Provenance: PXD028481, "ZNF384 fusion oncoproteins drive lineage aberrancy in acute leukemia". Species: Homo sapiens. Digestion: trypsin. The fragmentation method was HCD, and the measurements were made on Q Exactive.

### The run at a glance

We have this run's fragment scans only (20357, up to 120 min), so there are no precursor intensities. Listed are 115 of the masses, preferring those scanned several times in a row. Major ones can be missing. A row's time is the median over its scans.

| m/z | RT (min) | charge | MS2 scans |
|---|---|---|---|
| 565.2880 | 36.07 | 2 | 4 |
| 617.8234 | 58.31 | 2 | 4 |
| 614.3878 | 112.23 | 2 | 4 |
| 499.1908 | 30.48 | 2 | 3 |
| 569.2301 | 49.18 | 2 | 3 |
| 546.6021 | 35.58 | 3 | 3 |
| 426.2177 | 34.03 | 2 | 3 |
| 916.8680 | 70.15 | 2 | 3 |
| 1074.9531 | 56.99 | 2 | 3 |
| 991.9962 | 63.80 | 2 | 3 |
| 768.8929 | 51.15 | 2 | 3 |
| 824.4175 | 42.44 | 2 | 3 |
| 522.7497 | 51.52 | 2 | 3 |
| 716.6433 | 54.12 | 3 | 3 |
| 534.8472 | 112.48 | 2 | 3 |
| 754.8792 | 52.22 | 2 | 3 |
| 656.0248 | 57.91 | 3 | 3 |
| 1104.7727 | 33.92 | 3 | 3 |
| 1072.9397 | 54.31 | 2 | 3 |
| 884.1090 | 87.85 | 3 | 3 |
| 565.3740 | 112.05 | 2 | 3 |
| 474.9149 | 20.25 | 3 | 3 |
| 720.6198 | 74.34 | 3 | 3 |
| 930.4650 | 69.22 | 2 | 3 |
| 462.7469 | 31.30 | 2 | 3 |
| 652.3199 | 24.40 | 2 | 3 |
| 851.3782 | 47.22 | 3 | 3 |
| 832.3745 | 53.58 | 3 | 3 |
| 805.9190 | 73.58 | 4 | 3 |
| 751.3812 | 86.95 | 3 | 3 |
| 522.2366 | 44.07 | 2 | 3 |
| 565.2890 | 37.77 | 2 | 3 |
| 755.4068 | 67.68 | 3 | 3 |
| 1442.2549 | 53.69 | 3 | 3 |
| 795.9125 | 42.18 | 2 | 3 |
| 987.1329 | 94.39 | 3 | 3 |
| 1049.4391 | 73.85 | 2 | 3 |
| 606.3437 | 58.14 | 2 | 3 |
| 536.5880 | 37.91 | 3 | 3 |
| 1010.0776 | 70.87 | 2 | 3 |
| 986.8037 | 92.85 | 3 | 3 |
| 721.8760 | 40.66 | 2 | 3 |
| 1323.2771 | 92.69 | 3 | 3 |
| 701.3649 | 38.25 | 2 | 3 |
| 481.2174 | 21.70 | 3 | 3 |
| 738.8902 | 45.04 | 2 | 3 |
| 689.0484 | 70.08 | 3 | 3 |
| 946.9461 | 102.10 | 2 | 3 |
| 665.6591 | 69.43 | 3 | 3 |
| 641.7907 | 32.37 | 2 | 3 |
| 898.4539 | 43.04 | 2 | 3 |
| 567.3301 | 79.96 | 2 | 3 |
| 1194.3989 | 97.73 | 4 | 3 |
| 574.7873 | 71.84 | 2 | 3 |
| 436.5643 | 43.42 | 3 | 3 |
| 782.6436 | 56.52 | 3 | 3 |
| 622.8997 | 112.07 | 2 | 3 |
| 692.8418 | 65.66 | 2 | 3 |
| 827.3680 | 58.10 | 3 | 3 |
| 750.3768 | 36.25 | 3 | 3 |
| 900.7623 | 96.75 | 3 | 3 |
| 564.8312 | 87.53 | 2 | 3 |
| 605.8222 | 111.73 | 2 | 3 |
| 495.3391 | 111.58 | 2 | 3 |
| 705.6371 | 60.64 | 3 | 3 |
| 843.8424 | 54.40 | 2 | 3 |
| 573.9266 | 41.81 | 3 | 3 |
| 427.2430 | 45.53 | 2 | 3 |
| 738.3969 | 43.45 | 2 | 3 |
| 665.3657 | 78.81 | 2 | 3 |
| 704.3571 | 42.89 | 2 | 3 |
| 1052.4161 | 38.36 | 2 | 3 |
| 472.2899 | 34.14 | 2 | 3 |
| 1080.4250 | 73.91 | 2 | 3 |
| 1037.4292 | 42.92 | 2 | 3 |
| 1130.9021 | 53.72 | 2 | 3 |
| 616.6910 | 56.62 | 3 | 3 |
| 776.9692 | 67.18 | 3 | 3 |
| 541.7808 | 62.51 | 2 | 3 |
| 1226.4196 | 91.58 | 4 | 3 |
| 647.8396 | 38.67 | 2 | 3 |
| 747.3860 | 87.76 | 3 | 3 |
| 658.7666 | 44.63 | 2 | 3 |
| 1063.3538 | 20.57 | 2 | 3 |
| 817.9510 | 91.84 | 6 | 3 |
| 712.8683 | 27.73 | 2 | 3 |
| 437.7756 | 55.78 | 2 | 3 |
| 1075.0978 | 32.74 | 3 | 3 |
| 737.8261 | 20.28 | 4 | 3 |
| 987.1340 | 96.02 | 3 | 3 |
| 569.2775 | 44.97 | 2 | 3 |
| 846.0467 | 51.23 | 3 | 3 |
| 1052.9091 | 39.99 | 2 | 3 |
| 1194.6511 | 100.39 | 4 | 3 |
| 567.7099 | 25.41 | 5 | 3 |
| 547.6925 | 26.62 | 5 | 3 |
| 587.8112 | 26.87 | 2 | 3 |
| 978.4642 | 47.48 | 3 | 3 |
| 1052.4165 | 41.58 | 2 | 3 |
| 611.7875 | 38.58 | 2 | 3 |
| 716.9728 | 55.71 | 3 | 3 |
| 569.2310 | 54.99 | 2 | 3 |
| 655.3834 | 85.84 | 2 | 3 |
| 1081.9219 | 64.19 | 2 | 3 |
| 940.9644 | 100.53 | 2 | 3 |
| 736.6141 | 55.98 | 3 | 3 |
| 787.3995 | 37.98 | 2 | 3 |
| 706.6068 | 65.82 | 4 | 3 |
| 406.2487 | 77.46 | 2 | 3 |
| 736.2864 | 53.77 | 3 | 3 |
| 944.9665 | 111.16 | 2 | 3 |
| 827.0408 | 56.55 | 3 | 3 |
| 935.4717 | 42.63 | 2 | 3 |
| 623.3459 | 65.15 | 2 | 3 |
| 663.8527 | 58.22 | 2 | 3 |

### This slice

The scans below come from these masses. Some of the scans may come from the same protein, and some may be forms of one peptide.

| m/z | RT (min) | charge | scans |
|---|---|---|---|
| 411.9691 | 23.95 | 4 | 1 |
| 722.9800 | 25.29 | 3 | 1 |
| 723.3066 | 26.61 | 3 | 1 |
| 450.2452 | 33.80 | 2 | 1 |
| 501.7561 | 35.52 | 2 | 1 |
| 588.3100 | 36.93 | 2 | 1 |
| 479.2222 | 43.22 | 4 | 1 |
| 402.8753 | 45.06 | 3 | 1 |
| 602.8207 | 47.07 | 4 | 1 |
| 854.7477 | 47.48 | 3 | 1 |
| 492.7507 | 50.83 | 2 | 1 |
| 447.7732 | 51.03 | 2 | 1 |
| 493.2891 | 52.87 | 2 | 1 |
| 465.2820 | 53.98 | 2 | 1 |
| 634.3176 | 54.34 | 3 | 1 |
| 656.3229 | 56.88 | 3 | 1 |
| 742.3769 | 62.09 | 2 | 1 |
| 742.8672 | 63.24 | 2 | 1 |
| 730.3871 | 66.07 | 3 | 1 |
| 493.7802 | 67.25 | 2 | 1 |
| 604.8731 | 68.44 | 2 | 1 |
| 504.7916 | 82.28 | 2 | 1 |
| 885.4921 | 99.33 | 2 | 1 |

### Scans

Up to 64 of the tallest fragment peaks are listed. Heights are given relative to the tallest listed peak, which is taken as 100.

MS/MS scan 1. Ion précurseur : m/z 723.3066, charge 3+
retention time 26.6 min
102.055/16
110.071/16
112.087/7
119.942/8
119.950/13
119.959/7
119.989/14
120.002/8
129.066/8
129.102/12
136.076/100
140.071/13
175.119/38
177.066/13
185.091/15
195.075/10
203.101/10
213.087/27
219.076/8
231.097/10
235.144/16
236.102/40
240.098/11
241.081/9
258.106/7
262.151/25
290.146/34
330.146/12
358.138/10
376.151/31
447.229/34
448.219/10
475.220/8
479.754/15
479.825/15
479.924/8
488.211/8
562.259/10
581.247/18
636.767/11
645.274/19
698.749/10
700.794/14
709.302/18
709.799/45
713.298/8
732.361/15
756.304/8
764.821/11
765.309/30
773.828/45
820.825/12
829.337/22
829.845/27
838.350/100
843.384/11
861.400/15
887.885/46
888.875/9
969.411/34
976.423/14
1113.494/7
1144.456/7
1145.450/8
Possible peptides:
1) ETYVEQEQGENANDRN[Deamidated]DR, likely, 65%
2) ETYVEQEQGEN[Deamidated]ANDRNDR, long shot, 25%
3) ETYVEQEQGENAN[Deamidated]DRNDR, long shot, 10%
Localization is not certain.
Protein: Exosome complex exonuclease RRP44 (DIS3, Q9Y2L1)
Interpreted peaks for the leading candidate: 102.055 (a1); 112.087 (imm. R-17); 136.076 (imm. Y); 175.119 (y1); 203.101 (a2); 213.087 (b2-18); 231.097 (b2); 240.098 (EQ-18 internal); 258.106 (EQ internal); 290.146 (y2); 376.151 (b3-18); 475.220 (b4-18); 488.211 (y8^2); 581.247 (y10^2); 636.767 (y11-17^2); 645.274 (y11^2); 700.794 (y12-18^2); 709.799 (y12^2); 764.821 (y13-18^2); 765.309 (y13-17^2); 773.828 (y13^2); 829.337 (y14-18^2); 829.845 (y14-18^2+i); 838.350 (y14^2); 887.885 (y15^2); 969.411 (y16^2); 1144.456 (y10-17); 1145.450 (y10-17+i)

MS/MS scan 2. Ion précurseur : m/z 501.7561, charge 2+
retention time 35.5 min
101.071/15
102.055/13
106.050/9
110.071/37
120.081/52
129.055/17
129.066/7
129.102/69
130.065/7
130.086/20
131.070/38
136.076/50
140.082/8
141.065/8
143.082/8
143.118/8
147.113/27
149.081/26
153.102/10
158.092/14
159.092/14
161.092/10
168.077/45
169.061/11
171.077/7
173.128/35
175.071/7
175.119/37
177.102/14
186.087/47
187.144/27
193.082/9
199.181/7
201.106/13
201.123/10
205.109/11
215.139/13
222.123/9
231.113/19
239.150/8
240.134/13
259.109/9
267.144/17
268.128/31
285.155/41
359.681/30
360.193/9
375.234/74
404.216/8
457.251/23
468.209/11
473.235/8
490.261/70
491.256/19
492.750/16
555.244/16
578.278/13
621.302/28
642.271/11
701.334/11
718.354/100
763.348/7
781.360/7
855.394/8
Possible peptides:
1) QGVPMN[Deamidated]SLR, near certain, 99%
Protein: Small ubiquitin-related modifier 1 (SUMO1, P63165)
Interpreted peaks: 101.071 (a1); 158.092 (a2); 168.077 (b2-18); 169.061 (b2-17); 173.128 (SL-28 internal); 175.119 (y1); 186.087 (b2); 201.123 (SL internal); 267.144 (b3-18); 268.128 (b3-17); 285.155 (b3); 359.681 (y6^2); 375.234 (y3); 473.235 (y4-17); 490.261 (y4); 492.750 (precursor-18^2); 621.302 (y5); 701.334 (y6-17); 718.354 (y6)

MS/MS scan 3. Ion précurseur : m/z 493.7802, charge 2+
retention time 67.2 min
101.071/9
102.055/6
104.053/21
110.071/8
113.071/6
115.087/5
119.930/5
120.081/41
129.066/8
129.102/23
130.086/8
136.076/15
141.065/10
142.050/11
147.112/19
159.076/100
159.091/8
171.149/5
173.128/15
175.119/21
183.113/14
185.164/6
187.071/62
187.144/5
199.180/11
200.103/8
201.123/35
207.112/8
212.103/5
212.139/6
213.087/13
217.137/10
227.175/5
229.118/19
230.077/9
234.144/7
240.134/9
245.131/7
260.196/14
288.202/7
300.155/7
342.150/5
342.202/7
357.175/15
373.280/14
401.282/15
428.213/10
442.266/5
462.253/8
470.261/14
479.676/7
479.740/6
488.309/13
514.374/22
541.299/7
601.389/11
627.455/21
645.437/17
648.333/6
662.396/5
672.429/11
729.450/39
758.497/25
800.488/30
Possible peptides:
1) N[Deamidated]AAGALDLLK, near certain, 98%
Protein: Transcription elongation factor A protein 1 (TCEA1, P23193)
Interpreted peaks: 129.102 (y1-18); 130.086 (y1-17); 147.112 (y1); 159.076 (a2); 187.071 (b2); 200.103 (AAG internal); 260.196 (y2); 300.155 (ALD internal); 342.202 (LDL internal); 357.175 (GALD internal); 373.280 (y3); 488.309 (y4); 601.389 (y5); 672.429 (y6); 729.450 (y7); 800.488 (y8)

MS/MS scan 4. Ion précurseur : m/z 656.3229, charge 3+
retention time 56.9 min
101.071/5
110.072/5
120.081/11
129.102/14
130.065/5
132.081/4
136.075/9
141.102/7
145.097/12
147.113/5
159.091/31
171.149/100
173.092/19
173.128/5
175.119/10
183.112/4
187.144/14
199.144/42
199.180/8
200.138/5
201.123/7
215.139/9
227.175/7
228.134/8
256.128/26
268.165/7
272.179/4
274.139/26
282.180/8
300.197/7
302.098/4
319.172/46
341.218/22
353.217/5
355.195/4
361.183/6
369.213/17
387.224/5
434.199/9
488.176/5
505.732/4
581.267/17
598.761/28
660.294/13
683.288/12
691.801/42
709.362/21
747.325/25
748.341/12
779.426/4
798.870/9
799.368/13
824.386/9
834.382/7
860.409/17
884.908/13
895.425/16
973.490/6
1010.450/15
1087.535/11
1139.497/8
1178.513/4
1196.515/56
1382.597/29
Possible peptides:
1) VVTATLWGEDADKFDGSR, near certain, 99%
Protein: Replication protein A 70 kDa DNA-binding subunit (RPA1, P27694)
Interpreted peaks: 120.081 (imm. F); 145.097 (TA-28 internal); 159.091 (imm. W); 171.149 (a2); 173.092 (TA internal); 173.128 (VT-28 internal); 175.119 (y1); 183.112 (VT-18 internal); 187.144 (TL-28 internal); 199.144 (b2); 201.123 (VT internal); 215.139 (TL internal); 256.128 (TAT-18 internal); 274.139 (TAT internal); 282.180 (b3-18); 302.098 (GED internal); 319.172 (y3); 353.217 (b4-18); 387.224 (TATL internal); 434.199 (y4); 488.176 (WGED internal); 505.732 (y9^2); 581.267 (y5); 598.761 (y11^2); 683.288 (y12-17^2); 691.801 (y12^2); 709.362 (y6); 748.341 (y13^2); 798.870 (y14^2); 799.368 (y14^2+i); 824.386 (y7); 834.382 (y15^2); 884.908 (y16^2); 895.425 (y8); 1010.450 (y9); 1139.497 (y10); 1178.513 (y11-18); 1196.515 (y11); 1382.597 (y12)

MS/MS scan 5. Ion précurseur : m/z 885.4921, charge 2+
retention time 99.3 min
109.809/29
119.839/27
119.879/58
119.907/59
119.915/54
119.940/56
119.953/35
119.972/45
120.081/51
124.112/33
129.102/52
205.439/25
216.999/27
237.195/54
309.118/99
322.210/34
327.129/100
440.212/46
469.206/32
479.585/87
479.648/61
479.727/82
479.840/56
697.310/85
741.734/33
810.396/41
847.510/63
Possible peptides:
1) Q[Ammonia-loss]SQLQELILQQIAFK, long shot, 20%
2) QSQ[Ammonia-loss]LQELILQQIAFK, long shot, 20%
Localization is not certain.
Protein: Transcription factor Dp-1 (TFDP1, Q14186), if the peptide is right
Interpreted peaks for the leading candidate: 120.081 (imm. F); 129.102 (y1-18); 309.118 (b3-18); 327.129 (b3); 440.212 (b4); 697.310 (b6); 810.396 (b7); 847.510 (y7)

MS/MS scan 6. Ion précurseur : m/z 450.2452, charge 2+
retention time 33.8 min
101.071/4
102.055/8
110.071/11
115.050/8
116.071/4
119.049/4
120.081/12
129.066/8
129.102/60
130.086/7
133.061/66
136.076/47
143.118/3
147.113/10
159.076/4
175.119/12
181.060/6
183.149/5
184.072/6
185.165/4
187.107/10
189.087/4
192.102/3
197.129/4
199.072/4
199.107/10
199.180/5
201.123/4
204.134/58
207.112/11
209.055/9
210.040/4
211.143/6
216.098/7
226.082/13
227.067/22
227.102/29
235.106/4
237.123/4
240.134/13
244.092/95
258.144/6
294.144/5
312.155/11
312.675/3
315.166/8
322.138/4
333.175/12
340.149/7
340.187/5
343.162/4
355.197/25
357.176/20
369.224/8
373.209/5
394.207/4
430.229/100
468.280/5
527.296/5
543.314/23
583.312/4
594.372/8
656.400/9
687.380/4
Possible peptides:
1) QDLLTAAPA, very likely, 95%
Protein: ADP-ribosylation factor-like protein 3 (ARL3, P36405)
Interpreted peaks: 101.071 (a1); 187.107 (y2); 216.098 (a2); 226.082 (b2-18); 227.067 (b2-17); 240.134 (y3-18); 244.092 (b2); 258.144 (y3); 340.149 (b3-17); 357.176 (b3); 430.229 (y5); 543.314 (y6); 656.400 (y7)

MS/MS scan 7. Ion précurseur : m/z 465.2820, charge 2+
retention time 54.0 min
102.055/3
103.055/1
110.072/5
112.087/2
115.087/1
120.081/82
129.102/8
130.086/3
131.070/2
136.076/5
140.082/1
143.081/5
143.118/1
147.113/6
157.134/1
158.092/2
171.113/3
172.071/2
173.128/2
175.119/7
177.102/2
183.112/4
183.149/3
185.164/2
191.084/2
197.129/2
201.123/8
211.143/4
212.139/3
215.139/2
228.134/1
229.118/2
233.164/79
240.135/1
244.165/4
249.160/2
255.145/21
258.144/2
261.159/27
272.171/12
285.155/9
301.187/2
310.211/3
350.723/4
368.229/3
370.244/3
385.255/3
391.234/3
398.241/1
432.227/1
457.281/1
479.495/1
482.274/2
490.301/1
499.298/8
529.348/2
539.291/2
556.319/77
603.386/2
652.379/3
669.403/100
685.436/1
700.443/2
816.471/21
Possible peptides:
1) LFIGNLPR, near certain, 99%
Protein: RNA-binding protein 4 (RBM4, Q9BWF3) (or a close relative)
Interpreted peaks: 112.087 (imm. R-17); 120.081 (imm. F); 143.118 (IG-28 internal); 158.092 (y1-17); 171.113 (IG internal); 172.071 (GN internal); 175.119 (y1); 183.149 (LP-28 internal); 211.143 (LP internal); 228.134 (NL internal); 233.164 (a2); 255.145 (y2-17); 261.159 (b2); 272.171 (y2); 285.155 (IGN internal); 368.229 (y3-17); 385.255 (y3); 398.241 (IGNL internal); 432.227 (FIGN internal); 482.274 (y4-17); 499.298 (y4); 539.291 (y5-17); 556.319 (y5); 652.379 (y6-17); 669.403 (y6); 816.471 (y7)

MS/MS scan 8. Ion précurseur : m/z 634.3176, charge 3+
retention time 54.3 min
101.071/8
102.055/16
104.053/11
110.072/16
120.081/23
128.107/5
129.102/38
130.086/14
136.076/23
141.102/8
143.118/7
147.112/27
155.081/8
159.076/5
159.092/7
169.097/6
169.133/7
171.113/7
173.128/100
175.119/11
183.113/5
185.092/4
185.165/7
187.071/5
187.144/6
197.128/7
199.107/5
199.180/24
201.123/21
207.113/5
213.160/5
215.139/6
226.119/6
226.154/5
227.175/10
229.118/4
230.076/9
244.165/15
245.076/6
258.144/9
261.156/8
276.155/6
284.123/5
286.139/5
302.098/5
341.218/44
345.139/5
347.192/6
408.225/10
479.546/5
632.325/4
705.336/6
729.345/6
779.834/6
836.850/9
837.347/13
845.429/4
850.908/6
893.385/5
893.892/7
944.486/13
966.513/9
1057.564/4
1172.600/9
Possible peptides:
1) SLGGDEGLDITQDMKPPK, very likely, 90%
Protein: DNA replication complex GINS protein PSF1 (GINS1, Q14691)
Interpreted peaks: 101.071 (imm. Q); 102.055 (imm. E); 104.053 (imm. M); 129.102 (y1-18); 130.086 (y1-17); 147.112 (y1); 159.076 (EG-28 internal); 171.113 (y3^2); 173.128 (a2); 183.113 (b2-18); 187.071 (EG internal); 187.144 (IT-28 internal); 197.128 (IT-18 internal); 201.123 (b2); 215.139 (IT internal); 226.154 (y2-18); 229.118 (LD internal); 230.076 (GGD internal); 244.165 (y2); 245.076 (DE internal); 258.144 (b3); 286.139 (GLD internal); 302.098 (GDE internal); 341.218 (y3); 345.139 (TQD internal); 729.345 (b8); 850.908 (y16^2); 944.486 (y8); 1057.564 (y9); 1172.600 (y10)

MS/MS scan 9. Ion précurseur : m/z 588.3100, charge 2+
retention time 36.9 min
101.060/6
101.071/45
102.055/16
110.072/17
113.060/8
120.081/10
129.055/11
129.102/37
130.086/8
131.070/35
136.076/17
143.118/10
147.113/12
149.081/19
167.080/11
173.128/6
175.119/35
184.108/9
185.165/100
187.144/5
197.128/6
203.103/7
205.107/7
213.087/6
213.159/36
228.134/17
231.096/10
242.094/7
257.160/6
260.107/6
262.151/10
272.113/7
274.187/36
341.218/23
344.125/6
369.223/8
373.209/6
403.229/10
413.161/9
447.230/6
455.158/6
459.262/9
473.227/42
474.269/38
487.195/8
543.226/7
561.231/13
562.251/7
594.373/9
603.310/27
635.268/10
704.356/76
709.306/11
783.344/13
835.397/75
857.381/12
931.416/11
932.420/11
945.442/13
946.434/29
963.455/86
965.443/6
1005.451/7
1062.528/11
Possible peptides:
1) IVQMTEAEVR, near certain, 99%
Protein: Serine/threonine-protein phosphatase PP1-beta catalytic subunit (PPP1CB, P62140)
Interpreted peaks: 101.071 (imm. Q); 102.055 (imm. E); 175.119 (y1); 185.165 (a2); 203.103 (TE-28 internal); 213.087 (TE-18 internal); 213.159 (b2); 228.134 (VQ internal); 231.096 (TE internal); 257.160 (y2-17); 260.107 (QM internal); 274.187 (y2); 341.218 (b3); 403.229 (y3); 473.227 (y8-18^2); 474.269 (y4); 603.310 (y5); 704.356 (y6); 835.397 (y7); 945.442 (y8-18); 946.434 (y8-17); 963.455 (y8); 1062.528 (y9)

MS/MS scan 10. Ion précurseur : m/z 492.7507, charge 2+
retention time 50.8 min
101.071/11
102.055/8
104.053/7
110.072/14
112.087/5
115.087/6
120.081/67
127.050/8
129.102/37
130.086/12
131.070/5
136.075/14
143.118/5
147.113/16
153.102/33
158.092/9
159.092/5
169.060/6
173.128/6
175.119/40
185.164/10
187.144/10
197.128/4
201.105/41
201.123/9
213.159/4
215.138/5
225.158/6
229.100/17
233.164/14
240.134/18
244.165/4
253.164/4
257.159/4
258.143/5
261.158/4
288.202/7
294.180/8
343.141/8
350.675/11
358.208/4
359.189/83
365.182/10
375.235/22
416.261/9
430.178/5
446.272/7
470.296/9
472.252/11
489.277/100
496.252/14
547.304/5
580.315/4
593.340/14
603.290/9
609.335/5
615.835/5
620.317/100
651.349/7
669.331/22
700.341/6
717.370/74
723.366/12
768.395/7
Possible peptides:
1) [Gln->pyro-Glu]-QGVPMNSLR, near certain, 99%
Protein: Small ubiquitin-related modifier 1 (SUMO1, P63165)
Interpreted peaks: 101.071 (imm. Q); 104.053 (imm. M); 112.087 (imm. R-17); 158.092 (y1-17); 169.060 (b2); 173.128 (SL-28 internal); 175.119 (y1); 197.128 (VP internal); 201.105 (PM-28 internal); 201.123 (SL internal); 229.100 (PM internal); 240.134 (a3); 288.202 (y2); 343.141 (PMN internal); 350.675 (y6-17^2); 358.208 (y3-17); 359.189 (y6^2); 365.182 (b4); 375.235 (y3); 430.178 (PMNS internal); 472.252 (y4-17); 489.277 (y4); 603.290 (y5-17); 620.317 (y5); 700.341 (y6-17); 717.370 (y6)
Likely co-fragmented peptide: TQRPADVIFATVR [z=3] - 446.272 (y4); 593.340 (y5); 669.331 (b6); 768.395 (b7)

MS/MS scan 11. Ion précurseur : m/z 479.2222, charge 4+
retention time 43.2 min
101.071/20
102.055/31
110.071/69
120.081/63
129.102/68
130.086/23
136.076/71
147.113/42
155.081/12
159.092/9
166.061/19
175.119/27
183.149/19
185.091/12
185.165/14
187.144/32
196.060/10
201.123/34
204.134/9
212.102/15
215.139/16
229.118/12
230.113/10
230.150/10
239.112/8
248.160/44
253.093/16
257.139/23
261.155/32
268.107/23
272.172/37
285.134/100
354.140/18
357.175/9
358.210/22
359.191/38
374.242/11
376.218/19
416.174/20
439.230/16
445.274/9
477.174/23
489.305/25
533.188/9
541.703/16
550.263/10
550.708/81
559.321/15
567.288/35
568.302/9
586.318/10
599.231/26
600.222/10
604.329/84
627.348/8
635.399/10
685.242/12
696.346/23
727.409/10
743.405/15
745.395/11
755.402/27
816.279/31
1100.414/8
Possible peptides:
1) FHMDSETHDPIDLQTK, near certain, 99%
Protein: Exosome complex exonuclease RRP44 (DIS3, Q9Y2L1)
Interpreted peaks: 101.071 (imm. Q); 102.055 (imm. E); 110.071 (imm. H); 120.081 (imm. F); 129.102 (y1-18); 130.086 (y1-17); 147.113 (y1); 201.123 (ID-28 internal); 212.102 (QT-18 internal); 229.118 (ID internal); 230.113 (QT internal); 230.150 (y2-18); 239.112 (TH internal); 248.160 (y2); 253.093 (HD internal); 257.139 (a2); 285.134 (b2); 354.140 (THD internal); 357.175 (DLQ internal); 358.210 (y3-18); 359.191 (y3-17); 376.218 (y3); 416.174 (b3); 489.305 (y4); 541.703 (b9-18^2); 550.708 (b9^2); 586.318 (y5-18); 599.231 (b10^2); 600.222 (b5-18); 604.329 (y5); 1100.414 (b9)

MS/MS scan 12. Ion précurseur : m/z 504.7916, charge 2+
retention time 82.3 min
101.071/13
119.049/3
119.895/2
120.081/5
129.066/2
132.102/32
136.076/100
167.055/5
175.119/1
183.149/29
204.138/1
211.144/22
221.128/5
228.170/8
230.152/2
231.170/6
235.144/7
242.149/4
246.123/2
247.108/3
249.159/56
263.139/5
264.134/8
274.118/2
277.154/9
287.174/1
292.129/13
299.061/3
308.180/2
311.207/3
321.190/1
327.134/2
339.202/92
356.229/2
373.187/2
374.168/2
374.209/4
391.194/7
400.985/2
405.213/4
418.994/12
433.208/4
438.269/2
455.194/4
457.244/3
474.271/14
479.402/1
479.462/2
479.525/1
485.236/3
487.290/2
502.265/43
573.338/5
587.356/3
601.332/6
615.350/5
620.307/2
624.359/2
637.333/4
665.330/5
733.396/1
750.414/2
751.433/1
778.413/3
Possible peptides:
1) YIPIQYVL, likely, 75%
Protein: Kappa-casein (CSN3, P02668, Bos taurus), a common contaminant, if the peptide is right
Interpreted peaks: 101.071 (imm. Q); 132.102 (y1); 136.076 (imm. Y); 231.170 (y2); 249.159 (a2); 277.154 (b2); 339.202 (PIQ internal); 374.209 (b3); 391.194 (QYV internal); 405.213 (IQY internal); 487.290 (b4); 502.265 (PIQY internal); 587.356 (a5); 601.332 (PIQYV internal); 615.350 (b5); 750.414 (a6); 778.413 (b6)

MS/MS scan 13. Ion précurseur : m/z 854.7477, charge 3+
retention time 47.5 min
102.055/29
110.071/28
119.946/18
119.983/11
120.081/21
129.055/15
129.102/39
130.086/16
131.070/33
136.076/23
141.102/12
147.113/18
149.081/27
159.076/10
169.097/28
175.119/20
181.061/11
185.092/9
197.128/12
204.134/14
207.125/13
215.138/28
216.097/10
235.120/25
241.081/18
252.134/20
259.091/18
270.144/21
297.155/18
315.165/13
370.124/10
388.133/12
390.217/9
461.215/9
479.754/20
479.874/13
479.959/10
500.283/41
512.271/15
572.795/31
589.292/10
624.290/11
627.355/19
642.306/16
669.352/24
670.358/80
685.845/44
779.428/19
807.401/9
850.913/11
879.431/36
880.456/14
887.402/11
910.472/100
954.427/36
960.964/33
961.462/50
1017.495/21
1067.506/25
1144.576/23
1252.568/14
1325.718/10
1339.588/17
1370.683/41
Possible peptides:
1) GSDPATLYGSSGVPEPHPGEPVQQR, very likely, 90%
Protein: Chromatin remodeling regulator CECR2 (CECR2, Q9BXF3)
Interpreted peaks: 102.055 (imm. E); 110.071 (imm. H); 136.076 (imm. Y); 175.119 (y1); 252.134 (PAT-18 internal); 270.144 (PAT internal); 461.215 (PEPH internal); 572.795 (y10^2); 624.290 (b7-18); 627.355 (y5); 642.306 (b7); 685.845 (y12^2); 807.401 (y15^2); 850.913 (y16^2); 879.431 (y17^2); 910.472 (y8); 960.964 (y18^2); 961.462 (y18^2+i); 1017.495 (y19^2); 1144.576 (y10); 1370.683 (y12)

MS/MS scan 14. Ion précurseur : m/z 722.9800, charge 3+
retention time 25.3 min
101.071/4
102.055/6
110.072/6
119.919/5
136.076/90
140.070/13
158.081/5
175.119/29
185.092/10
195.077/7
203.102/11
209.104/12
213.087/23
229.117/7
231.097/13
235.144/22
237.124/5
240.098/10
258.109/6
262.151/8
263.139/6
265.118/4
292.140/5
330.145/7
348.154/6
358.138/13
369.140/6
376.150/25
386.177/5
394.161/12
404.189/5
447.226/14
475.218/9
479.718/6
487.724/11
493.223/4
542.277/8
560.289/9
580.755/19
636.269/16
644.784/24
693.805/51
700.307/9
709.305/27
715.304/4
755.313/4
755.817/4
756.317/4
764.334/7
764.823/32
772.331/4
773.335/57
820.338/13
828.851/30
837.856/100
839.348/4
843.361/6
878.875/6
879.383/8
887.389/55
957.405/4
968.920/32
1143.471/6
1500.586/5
Possible peptides:
1) ETYVEQEQGENANDRNDR, near certain, 99%
Protein: Exosome complex exonuclease RRP44 (DIS3, Q9Y2L1)
Interpreted peaks: 101.071 (imm. Q); 102.055 (a1); 136.076 (imm. Y); 175.119 (y1); 203.102 (a2); 213.087 (b2-18); 229.117 (VE internal); 231.097 (b2); 235.144 (YV-28 internal); 237.124 (TY-28 internal); 240.098 (EQ-18 internal); 258.109 (EQ internal); 263.139 (YV internal); 265.118 (TY internal); 376.150 (b3-18); 386.177 (y3-18); 394.161 (b3); 404.189 (y3); 475.218 (b4-18); 487.724 (y8^2); 542.277 (y4-18); 560.289 (y4); 580.755 (y10^2); 636.269 (y11-17^2); 644.784 (y11^2); 700.307 (y12-18^2); 709.305 (y12^2); 764.334 (y13-18^2); 764.823 (y13-17^2); 772.331 (y6-17); 773.335 (y13^2); 828.851 (y14-18^2); 837.856 (y14^2); 878.875 (y15-17^2); 879.383 (y15-17^2+i); 887.389 (y15^2); 957.405 (y8-17); 968.920 (y16^2); 1143.471 (y10-17)

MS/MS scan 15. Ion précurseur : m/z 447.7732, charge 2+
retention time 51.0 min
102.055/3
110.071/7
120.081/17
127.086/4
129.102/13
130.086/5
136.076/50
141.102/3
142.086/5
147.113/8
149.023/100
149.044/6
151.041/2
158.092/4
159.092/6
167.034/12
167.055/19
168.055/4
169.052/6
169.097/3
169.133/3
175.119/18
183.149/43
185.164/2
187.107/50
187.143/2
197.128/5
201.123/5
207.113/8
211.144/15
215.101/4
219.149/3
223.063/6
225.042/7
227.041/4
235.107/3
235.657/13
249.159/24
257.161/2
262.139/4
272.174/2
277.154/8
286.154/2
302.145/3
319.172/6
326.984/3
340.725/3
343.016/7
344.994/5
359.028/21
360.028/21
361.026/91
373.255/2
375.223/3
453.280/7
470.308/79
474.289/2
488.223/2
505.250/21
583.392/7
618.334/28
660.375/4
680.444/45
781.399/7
Possible peptides:
1) DVPLPVVR, near certain, 99%
Protein: Protein polybromo-1 (PBRM1, Q86U86)
Interpreted peaks: 158.092 (y1-17); 175.119 (y1); 187.107 (a2); 215.101 (b2); 235.657 (y4^2); 257.161 (y2-17); 340.725 (y6^2); 373.255 (y3); 453.280 (y4-17); 470.308 (y4); 583.392 (y5); 680.444 (y6)
Likely co-fragmented peptide: LYIWSGR [z=2] - 277.154 (b2); 319.172 (y3); 505.250 (y4); 618.334 (y5); 781.399 (y6)

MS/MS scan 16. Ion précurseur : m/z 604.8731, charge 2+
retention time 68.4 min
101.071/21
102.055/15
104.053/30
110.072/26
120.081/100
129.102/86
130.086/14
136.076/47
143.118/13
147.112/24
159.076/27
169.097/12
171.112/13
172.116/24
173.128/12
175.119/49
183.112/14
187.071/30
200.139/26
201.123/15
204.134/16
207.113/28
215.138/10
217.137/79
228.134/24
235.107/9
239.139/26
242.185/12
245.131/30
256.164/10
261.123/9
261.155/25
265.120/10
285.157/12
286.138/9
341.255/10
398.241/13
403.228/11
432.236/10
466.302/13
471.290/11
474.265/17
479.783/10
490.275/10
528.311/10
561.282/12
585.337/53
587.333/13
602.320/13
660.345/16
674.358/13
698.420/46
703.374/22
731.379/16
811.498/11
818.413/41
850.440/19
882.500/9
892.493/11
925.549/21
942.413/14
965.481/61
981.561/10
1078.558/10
Possible peptides:
1) LGINLLGGPLGGK, near certain, 99%
Protein: Serine/threonine-protein kinase Nek9 (NEK9, Q8TD19)
Interpreted peaks: 129.102 (y1-18); 130.086 (y1-17); 143.118 (a2); 147.112 (y1); 171.112 (b2); 204.134 (y2); 261.155 (y3); 398.241 (b4); 471.290 (y5); 528.311 (y6); 585.337 (y7); 698.420 (y8); 811.498 (y9); 925.549 (y10)

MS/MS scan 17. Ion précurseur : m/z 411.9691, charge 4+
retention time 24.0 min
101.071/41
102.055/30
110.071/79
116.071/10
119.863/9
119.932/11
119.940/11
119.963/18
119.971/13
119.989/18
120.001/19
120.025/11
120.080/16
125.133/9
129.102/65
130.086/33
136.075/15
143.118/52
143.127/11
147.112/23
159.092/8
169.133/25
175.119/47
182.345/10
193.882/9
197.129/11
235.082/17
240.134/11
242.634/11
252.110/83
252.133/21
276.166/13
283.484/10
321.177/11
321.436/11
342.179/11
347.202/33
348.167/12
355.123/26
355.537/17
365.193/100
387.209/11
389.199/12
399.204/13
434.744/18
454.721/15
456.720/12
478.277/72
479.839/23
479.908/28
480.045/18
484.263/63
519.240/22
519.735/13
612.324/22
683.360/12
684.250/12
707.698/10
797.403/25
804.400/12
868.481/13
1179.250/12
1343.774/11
Possible peptides:
1) NHIILQENAQHATR, near certain, 99%
Protein: CWF19-like protein 1 (CWF19L1, Q69YN2)
Interpreted peaks: 101.071 (imm. Q); 102.055 (imm. E); 110.071 (imm. H); 175.119 (y1); 235.082 (b2-17); 242.634 (y4^2); 252.110 (b2); 276.166 (y2); 342.179 (y6^2); 347.202 (y3); 348.167 (b3-17); 365.193 (b3); 399.204 (y7^2); 454.721 (y8-18^2); 478.277 (b4); 484.263 (y4); 519.240 (y9-17^2); 612.324 (y5); 683.360 (y6); 797.403 (y7)

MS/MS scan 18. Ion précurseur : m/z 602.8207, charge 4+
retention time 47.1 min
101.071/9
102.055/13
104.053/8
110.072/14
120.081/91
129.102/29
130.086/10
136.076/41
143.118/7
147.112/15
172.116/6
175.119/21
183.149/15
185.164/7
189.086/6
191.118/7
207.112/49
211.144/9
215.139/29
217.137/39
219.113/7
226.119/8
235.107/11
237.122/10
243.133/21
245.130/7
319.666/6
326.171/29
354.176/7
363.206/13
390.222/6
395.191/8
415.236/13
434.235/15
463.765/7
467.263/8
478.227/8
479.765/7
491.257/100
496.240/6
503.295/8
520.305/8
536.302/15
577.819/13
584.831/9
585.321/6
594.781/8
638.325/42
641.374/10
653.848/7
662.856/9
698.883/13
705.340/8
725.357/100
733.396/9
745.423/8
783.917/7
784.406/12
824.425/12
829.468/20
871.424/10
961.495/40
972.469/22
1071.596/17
Possible peptides:
1) LEPHKPQQIPIDSTVSFGASTR, near certain, 99%
Protein: Nuclear inhibitor of protein phosphatase 1 (PPP1R8, Q12972)
Interpreted peaks: 101.071 (imm. Q); 102.055 (imm. E); 110.072 (imm. H); 120.081 (imm. F); 175.119 (y1); 183.149 (IP-28 internal); 189.086 (ST internal); 207.112 (SF-28 internal); 211.144 (IP internal); 215.139 (a2); 226.119 (PQ internal); 235.107 (SF internal); 243.133 (b2); 319.666 (y6^2); 326.171 (PID internal); 354.176 (y7-18^2); 390.222 (b10^3); 434.235 (y4); 467.263 (PQQI internal); 491.257 (y5); 536.302 (b9^2); 584.831 (b10^2); 638.325 (y6); 641.374 (b11^2); 698.883 (b12^2); 725.357 (y7); 733.396 (b13-18^2); 783.917 (b14-18^2); 784.406 (b14-17^2); 824.425 (y8); 1071.596 (b9)

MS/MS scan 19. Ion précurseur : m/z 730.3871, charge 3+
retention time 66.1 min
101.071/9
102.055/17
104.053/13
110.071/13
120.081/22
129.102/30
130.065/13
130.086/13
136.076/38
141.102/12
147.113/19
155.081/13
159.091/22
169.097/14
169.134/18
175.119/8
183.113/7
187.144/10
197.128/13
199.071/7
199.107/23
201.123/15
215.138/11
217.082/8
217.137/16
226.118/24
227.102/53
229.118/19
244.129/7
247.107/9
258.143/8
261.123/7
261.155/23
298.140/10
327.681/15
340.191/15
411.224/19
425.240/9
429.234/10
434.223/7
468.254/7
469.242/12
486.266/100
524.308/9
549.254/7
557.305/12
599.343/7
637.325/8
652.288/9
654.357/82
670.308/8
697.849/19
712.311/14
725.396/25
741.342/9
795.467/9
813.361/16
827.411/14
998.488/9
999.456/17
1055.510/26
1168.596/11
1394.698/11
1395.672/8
Possible peptides:
1) LDVTLGPVPEIGGSEAPAPQNK, near certain, 99%
Protein: Probable rRNA-processing protein EBP2 (EBNA1BP2, Q99848)
Interpreted peaks: 101.071 (imm. Q); 102.055 (imm. E); 129.102 (y1-18); 130.086 (y1-17); 141.102 (AP-28 internal); 147.113 (y1); 155.081 (GP internal); 169.097 (AP internal); 169.134 (PV-28 internal); 187.144 (TL-28 internal); 197.128 (PV internal); 199.071 (SE-18 internal); 199.107 (PE-28 internal); 201.123 (a2); 215.138 (TL internal); 217.082 (SE internal); 226.118 (PQ internal); 227.102 (PE internal); 229.118 (b2); 244.129 (y2-17); 261.155 (y2); 298.140 (EAP internal); 327.681 (y6^2); 411.224 (b4-18); 429.234 (b4); 468.254 (y4-18); 469.242 (y4-17); 486.266 (y4); 524.308 (b5-18); 557.305 (y5); 599.343 (b6); 637.325 (y6-17); 654.357 (y6); 697.849 (y14^2); 725.396 (y7); 795.467 (b8); 998.488 (y10); 1055.510 (y11); 1168.596 (y12); 1394.698 (y14)

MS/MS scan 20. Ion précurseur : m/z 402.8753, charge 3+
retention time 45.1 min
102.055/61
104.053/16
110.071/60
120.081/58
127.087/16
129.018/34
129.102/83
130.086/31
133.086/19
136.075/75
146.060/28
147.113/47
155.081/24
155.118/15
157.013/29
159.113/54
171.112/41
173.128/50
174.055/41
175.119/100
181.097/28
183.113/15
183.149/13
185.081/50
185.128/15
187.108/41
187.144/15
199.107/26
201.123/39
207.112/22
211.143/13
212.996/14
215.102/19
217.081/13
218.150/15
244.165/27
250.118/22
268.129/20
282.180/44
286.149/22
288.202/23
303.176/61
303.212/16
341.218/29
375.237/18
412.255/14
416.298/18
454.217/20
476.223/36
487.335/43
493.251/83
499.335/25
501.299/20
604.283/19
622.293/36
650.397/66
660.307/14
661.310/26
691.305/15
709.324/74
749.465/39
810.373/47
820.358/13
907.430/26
Possible peptides:
1) LSVPTSEW[Trp->Kynurenin]QR, very likely, 90%
Interpreted peaks: 102.055 (imm. E); 173.128 (a2); 175.119 (y1); 183.113 (b2-18); 201.123 (b2); 282.180 (b3-18); 286.149 (y2-17); 303.176 (y2); 454.217 (y7^2); 476.223 (y3-17); 493.251 (y3); 604.283 (y4-18); 622.293 (y4); 709.324 (y5); 810.373 (y6); 907.430 (y7)

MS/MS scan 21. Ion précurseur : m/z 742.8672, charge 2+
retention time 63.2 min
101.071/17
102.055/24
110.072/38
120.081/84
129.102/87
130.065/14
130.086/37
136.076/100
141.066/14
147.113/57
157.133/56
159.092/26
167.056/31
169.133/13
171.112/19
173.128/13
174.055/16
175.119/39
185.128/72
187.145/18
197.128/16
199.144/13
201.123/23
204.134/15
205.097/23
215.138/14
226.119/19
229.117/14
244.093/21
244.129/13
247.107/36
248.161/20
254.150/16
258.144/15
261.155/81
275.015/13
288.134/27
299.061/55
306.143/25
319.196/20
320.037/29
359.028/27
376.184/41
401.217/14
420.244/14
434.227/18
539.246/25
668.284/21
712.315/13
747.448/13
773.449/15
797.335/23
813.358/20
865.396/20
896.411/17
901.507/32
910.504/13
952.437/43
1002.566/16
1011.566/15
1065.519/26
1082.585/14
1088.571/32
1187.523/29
Possible peptides:
1) LALGSFVEEYN[Deamidated]NK, very likely, 95%
Protein: DDB1- and CUL4-associated factor 7 (DCAF7, P61962)
Interpreted peaks: 102.055 (imm. E); 120.081 (imm. F); 129.102 (y1-18); 130.086 (y1-17); 136.076 (imm. Y); 147.113 (y1); 157.133 (a2); 185.128 (b2); 244.129 (y2-17); 258.144 (LGS internal); 261.155 (y2); 376.184 (y3); 539.246 (y4); 668.284 (y5); 797.335 (y6); 896.411 (y7); 1187.523 (y10)

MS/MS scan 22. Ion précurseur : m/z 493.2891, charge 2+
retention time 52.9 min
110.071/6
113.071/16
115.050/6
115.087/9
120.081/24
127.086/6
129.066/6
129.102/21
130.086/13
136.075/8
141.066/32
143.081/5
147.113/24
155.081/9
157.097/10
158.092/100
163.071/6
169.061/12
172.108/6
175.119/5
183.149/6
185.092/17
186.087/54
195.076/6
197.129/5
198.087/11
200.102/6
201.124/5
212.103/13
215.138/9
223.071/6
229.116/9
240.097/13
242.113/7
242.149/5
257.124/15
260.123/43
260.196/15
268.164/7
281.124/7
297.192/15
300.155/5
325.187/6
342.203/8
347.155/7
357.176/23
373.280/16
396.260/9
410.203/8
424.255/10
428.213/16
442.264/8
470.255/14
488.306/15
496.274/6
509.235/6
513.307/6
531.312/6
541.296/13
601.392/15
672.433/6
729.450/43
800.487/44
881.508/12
Compared with scan 3, this peptide measures about 0.98 Da lighter. Shared peaks include scan 3's y1, y2, y3, y4, y5, y6, y7 and y8. Shifted by that mass: that scan's b2 to 186.087.
Possible peptides:
1) NAAGALDLLK, near certain, 99%
Protein: Transcription elongation factor A protein 1 (TCEA1, P23193)
Interpreted peaks: 115.087 (AA-28 internal); 129.066 (AG internal); 129.102 (y1-18); 130.086 (y1-17); 143.081 (AA internal); 147.113 (y1); 158.092 (a2); 169.061 (b2-17); 186.087 (b2); 200.102 (AAG internal); 201.124 (LD-28 internal); 229.116 (LD internal); 240.097 (b3-17); 242.149 (GAL internal); 257.124 (b3); 260.196 (y2); 300.155 (ALD internal); 342.203 (LDL internal); 357.176 (GALD internal); 373.280 (y3); 488.306 (y4); 601.392 (y5); 672.433 (y6); 729.450 (y7); 800.487 (y8)

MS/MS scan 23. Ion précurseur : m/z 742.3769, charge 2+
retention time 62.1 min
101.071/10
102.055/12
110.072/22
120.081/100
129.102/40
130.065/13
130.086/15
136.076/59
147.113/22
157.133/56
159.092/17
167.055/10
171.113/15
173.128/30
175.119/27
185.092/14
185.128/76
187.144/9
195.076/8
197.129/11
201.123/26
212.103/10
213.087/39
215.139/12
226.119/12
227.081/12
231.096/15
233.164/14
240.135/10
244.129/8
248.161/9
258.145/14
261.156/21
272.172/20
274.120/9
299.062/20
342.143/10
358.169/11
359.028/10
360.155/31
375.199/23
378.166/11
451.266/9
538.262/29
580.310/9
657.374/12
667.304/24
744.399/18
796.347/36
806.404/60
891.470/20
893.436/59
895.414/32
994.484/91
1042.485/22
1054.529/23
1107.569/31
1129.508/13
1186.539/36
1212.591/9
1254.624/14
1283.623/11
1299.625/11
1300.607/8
Relative to scan 21, the neutral mass is about 0.98 Da lighter. Recurring here: that scan's b2, y1 and y2. Moved by the same mass: scan 21's y3 to 375.199, y4 to 538.262, y5 to 667.304, y6 to 796.347, y7 to 895.414.
Possible peptides:
1) LALGSFVEEYNNK, near certain, 99%
Protein: DDB1- and CUL4-associated factor 7 (DCAF7, P61962)
Interpreted peaks: 102.055 (imm. E); 120.081 (imm. F); 129.102 (y1-18); 130.086 (y1-17); 136.076 (imm. Y); 147.113 (y1); 157.133 (a2); 185.128 (b2); 240.135 (LGS-18 internal); 244.129 (y2-17); 258.145 (LGS internal); 261.156 (y2); 358.169 (y3-17); 375.199 (y3); 538.262 (y4); 667.304 (y5); 796.347 (y6); 895.414 (y7); 1042.485 (y8); 1129.508 (y9); 1186.539 (y10); 1299.625 (y11)

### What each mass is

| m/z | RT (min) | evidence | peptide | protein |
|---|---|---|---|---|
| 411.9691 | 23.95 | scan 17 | NHIILQENAQHATR | CWF19L1 |
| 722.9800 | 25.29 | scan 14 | ETYVEQEQGENANDRNDR | DIS3 |
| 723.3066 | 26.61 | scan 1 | ETYVEQEQGENANDRN[Deamidated]DR (site uncertain) | DIS3 |
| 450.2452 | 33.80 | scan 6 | QDLLTAAPA | ARL3 |
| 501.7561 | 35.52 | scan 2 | QGVPMN[Deamidated]SLR | SUMO1 |
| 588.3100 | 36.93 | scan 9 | IVQMTEAEVR | PPP1CB |
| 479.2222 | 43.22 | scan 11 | FHMDSETHDPIDLQTK | DIS3 |
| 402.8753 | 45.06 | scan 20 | LSVPTSEW[Trp->Kynurenin]QR | - |
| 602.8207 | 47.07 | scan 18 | LEPHKPQQIPIDSTVSFGASTR | PPP1R8 |
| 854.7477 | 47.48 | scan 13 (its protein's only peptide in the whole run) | GSDPATLYGSSGVPEPHPGEPVQQR | CECR2 (rests on one peptide) |
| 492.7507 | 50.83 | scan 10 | [Gln->pyro-Glu]-QGVPMNSLR | SUMO1 |
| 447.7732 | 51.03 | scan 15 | DVPLPVVR | PBRM1 |
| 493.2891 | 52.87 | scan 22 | NAAGALDLLK | TCEA1 |
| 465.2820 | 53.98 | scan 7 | LFIGNLPR | RBM4 (or a close relative) |
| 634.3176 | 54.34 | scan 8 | SLGGDEGLDITQDMKPPK | GINS1 |
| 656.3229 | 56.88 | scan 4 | VVTATLWGEDADKFDGSR | RPA1 |
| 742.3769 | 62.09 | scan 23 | LALGSFVEEYNNK | DCAF7 |
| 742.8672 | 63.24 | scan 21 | LALGSFVEEYN[Deamidated]NK | DCAF7 |
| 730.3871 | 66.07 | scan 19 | LDVTLGPVPEIGGSEAPAPQNK | EBNA1BP2 |
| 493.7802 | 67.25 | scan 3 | N[Deamidated]AAGALDLLK | TCEA1 |
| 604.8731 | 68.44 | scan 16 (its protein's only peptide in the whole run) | LGINLLGGPLGGK | NEK9 (rests on one peptide) |
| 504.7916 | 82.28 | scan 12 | YIPIQYVL (uncertain) | CSN3 of Bos taurus, a contaminant, if the peptide is right |
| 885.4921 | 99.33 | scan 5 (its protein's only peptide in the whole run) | Q[Ammonia-loss]SQLQELILQQIAFK (only a guess) | TFDP1, if the peptide is right (rests on one peptide) |

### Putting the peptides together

- Scans 1, 11 and 14: 2 peptides of Exosome complex exonuclease RRP44 (DIS3, Q9Y2L1). These scans cover residues 130-147 and 639-654 of its 958 residues.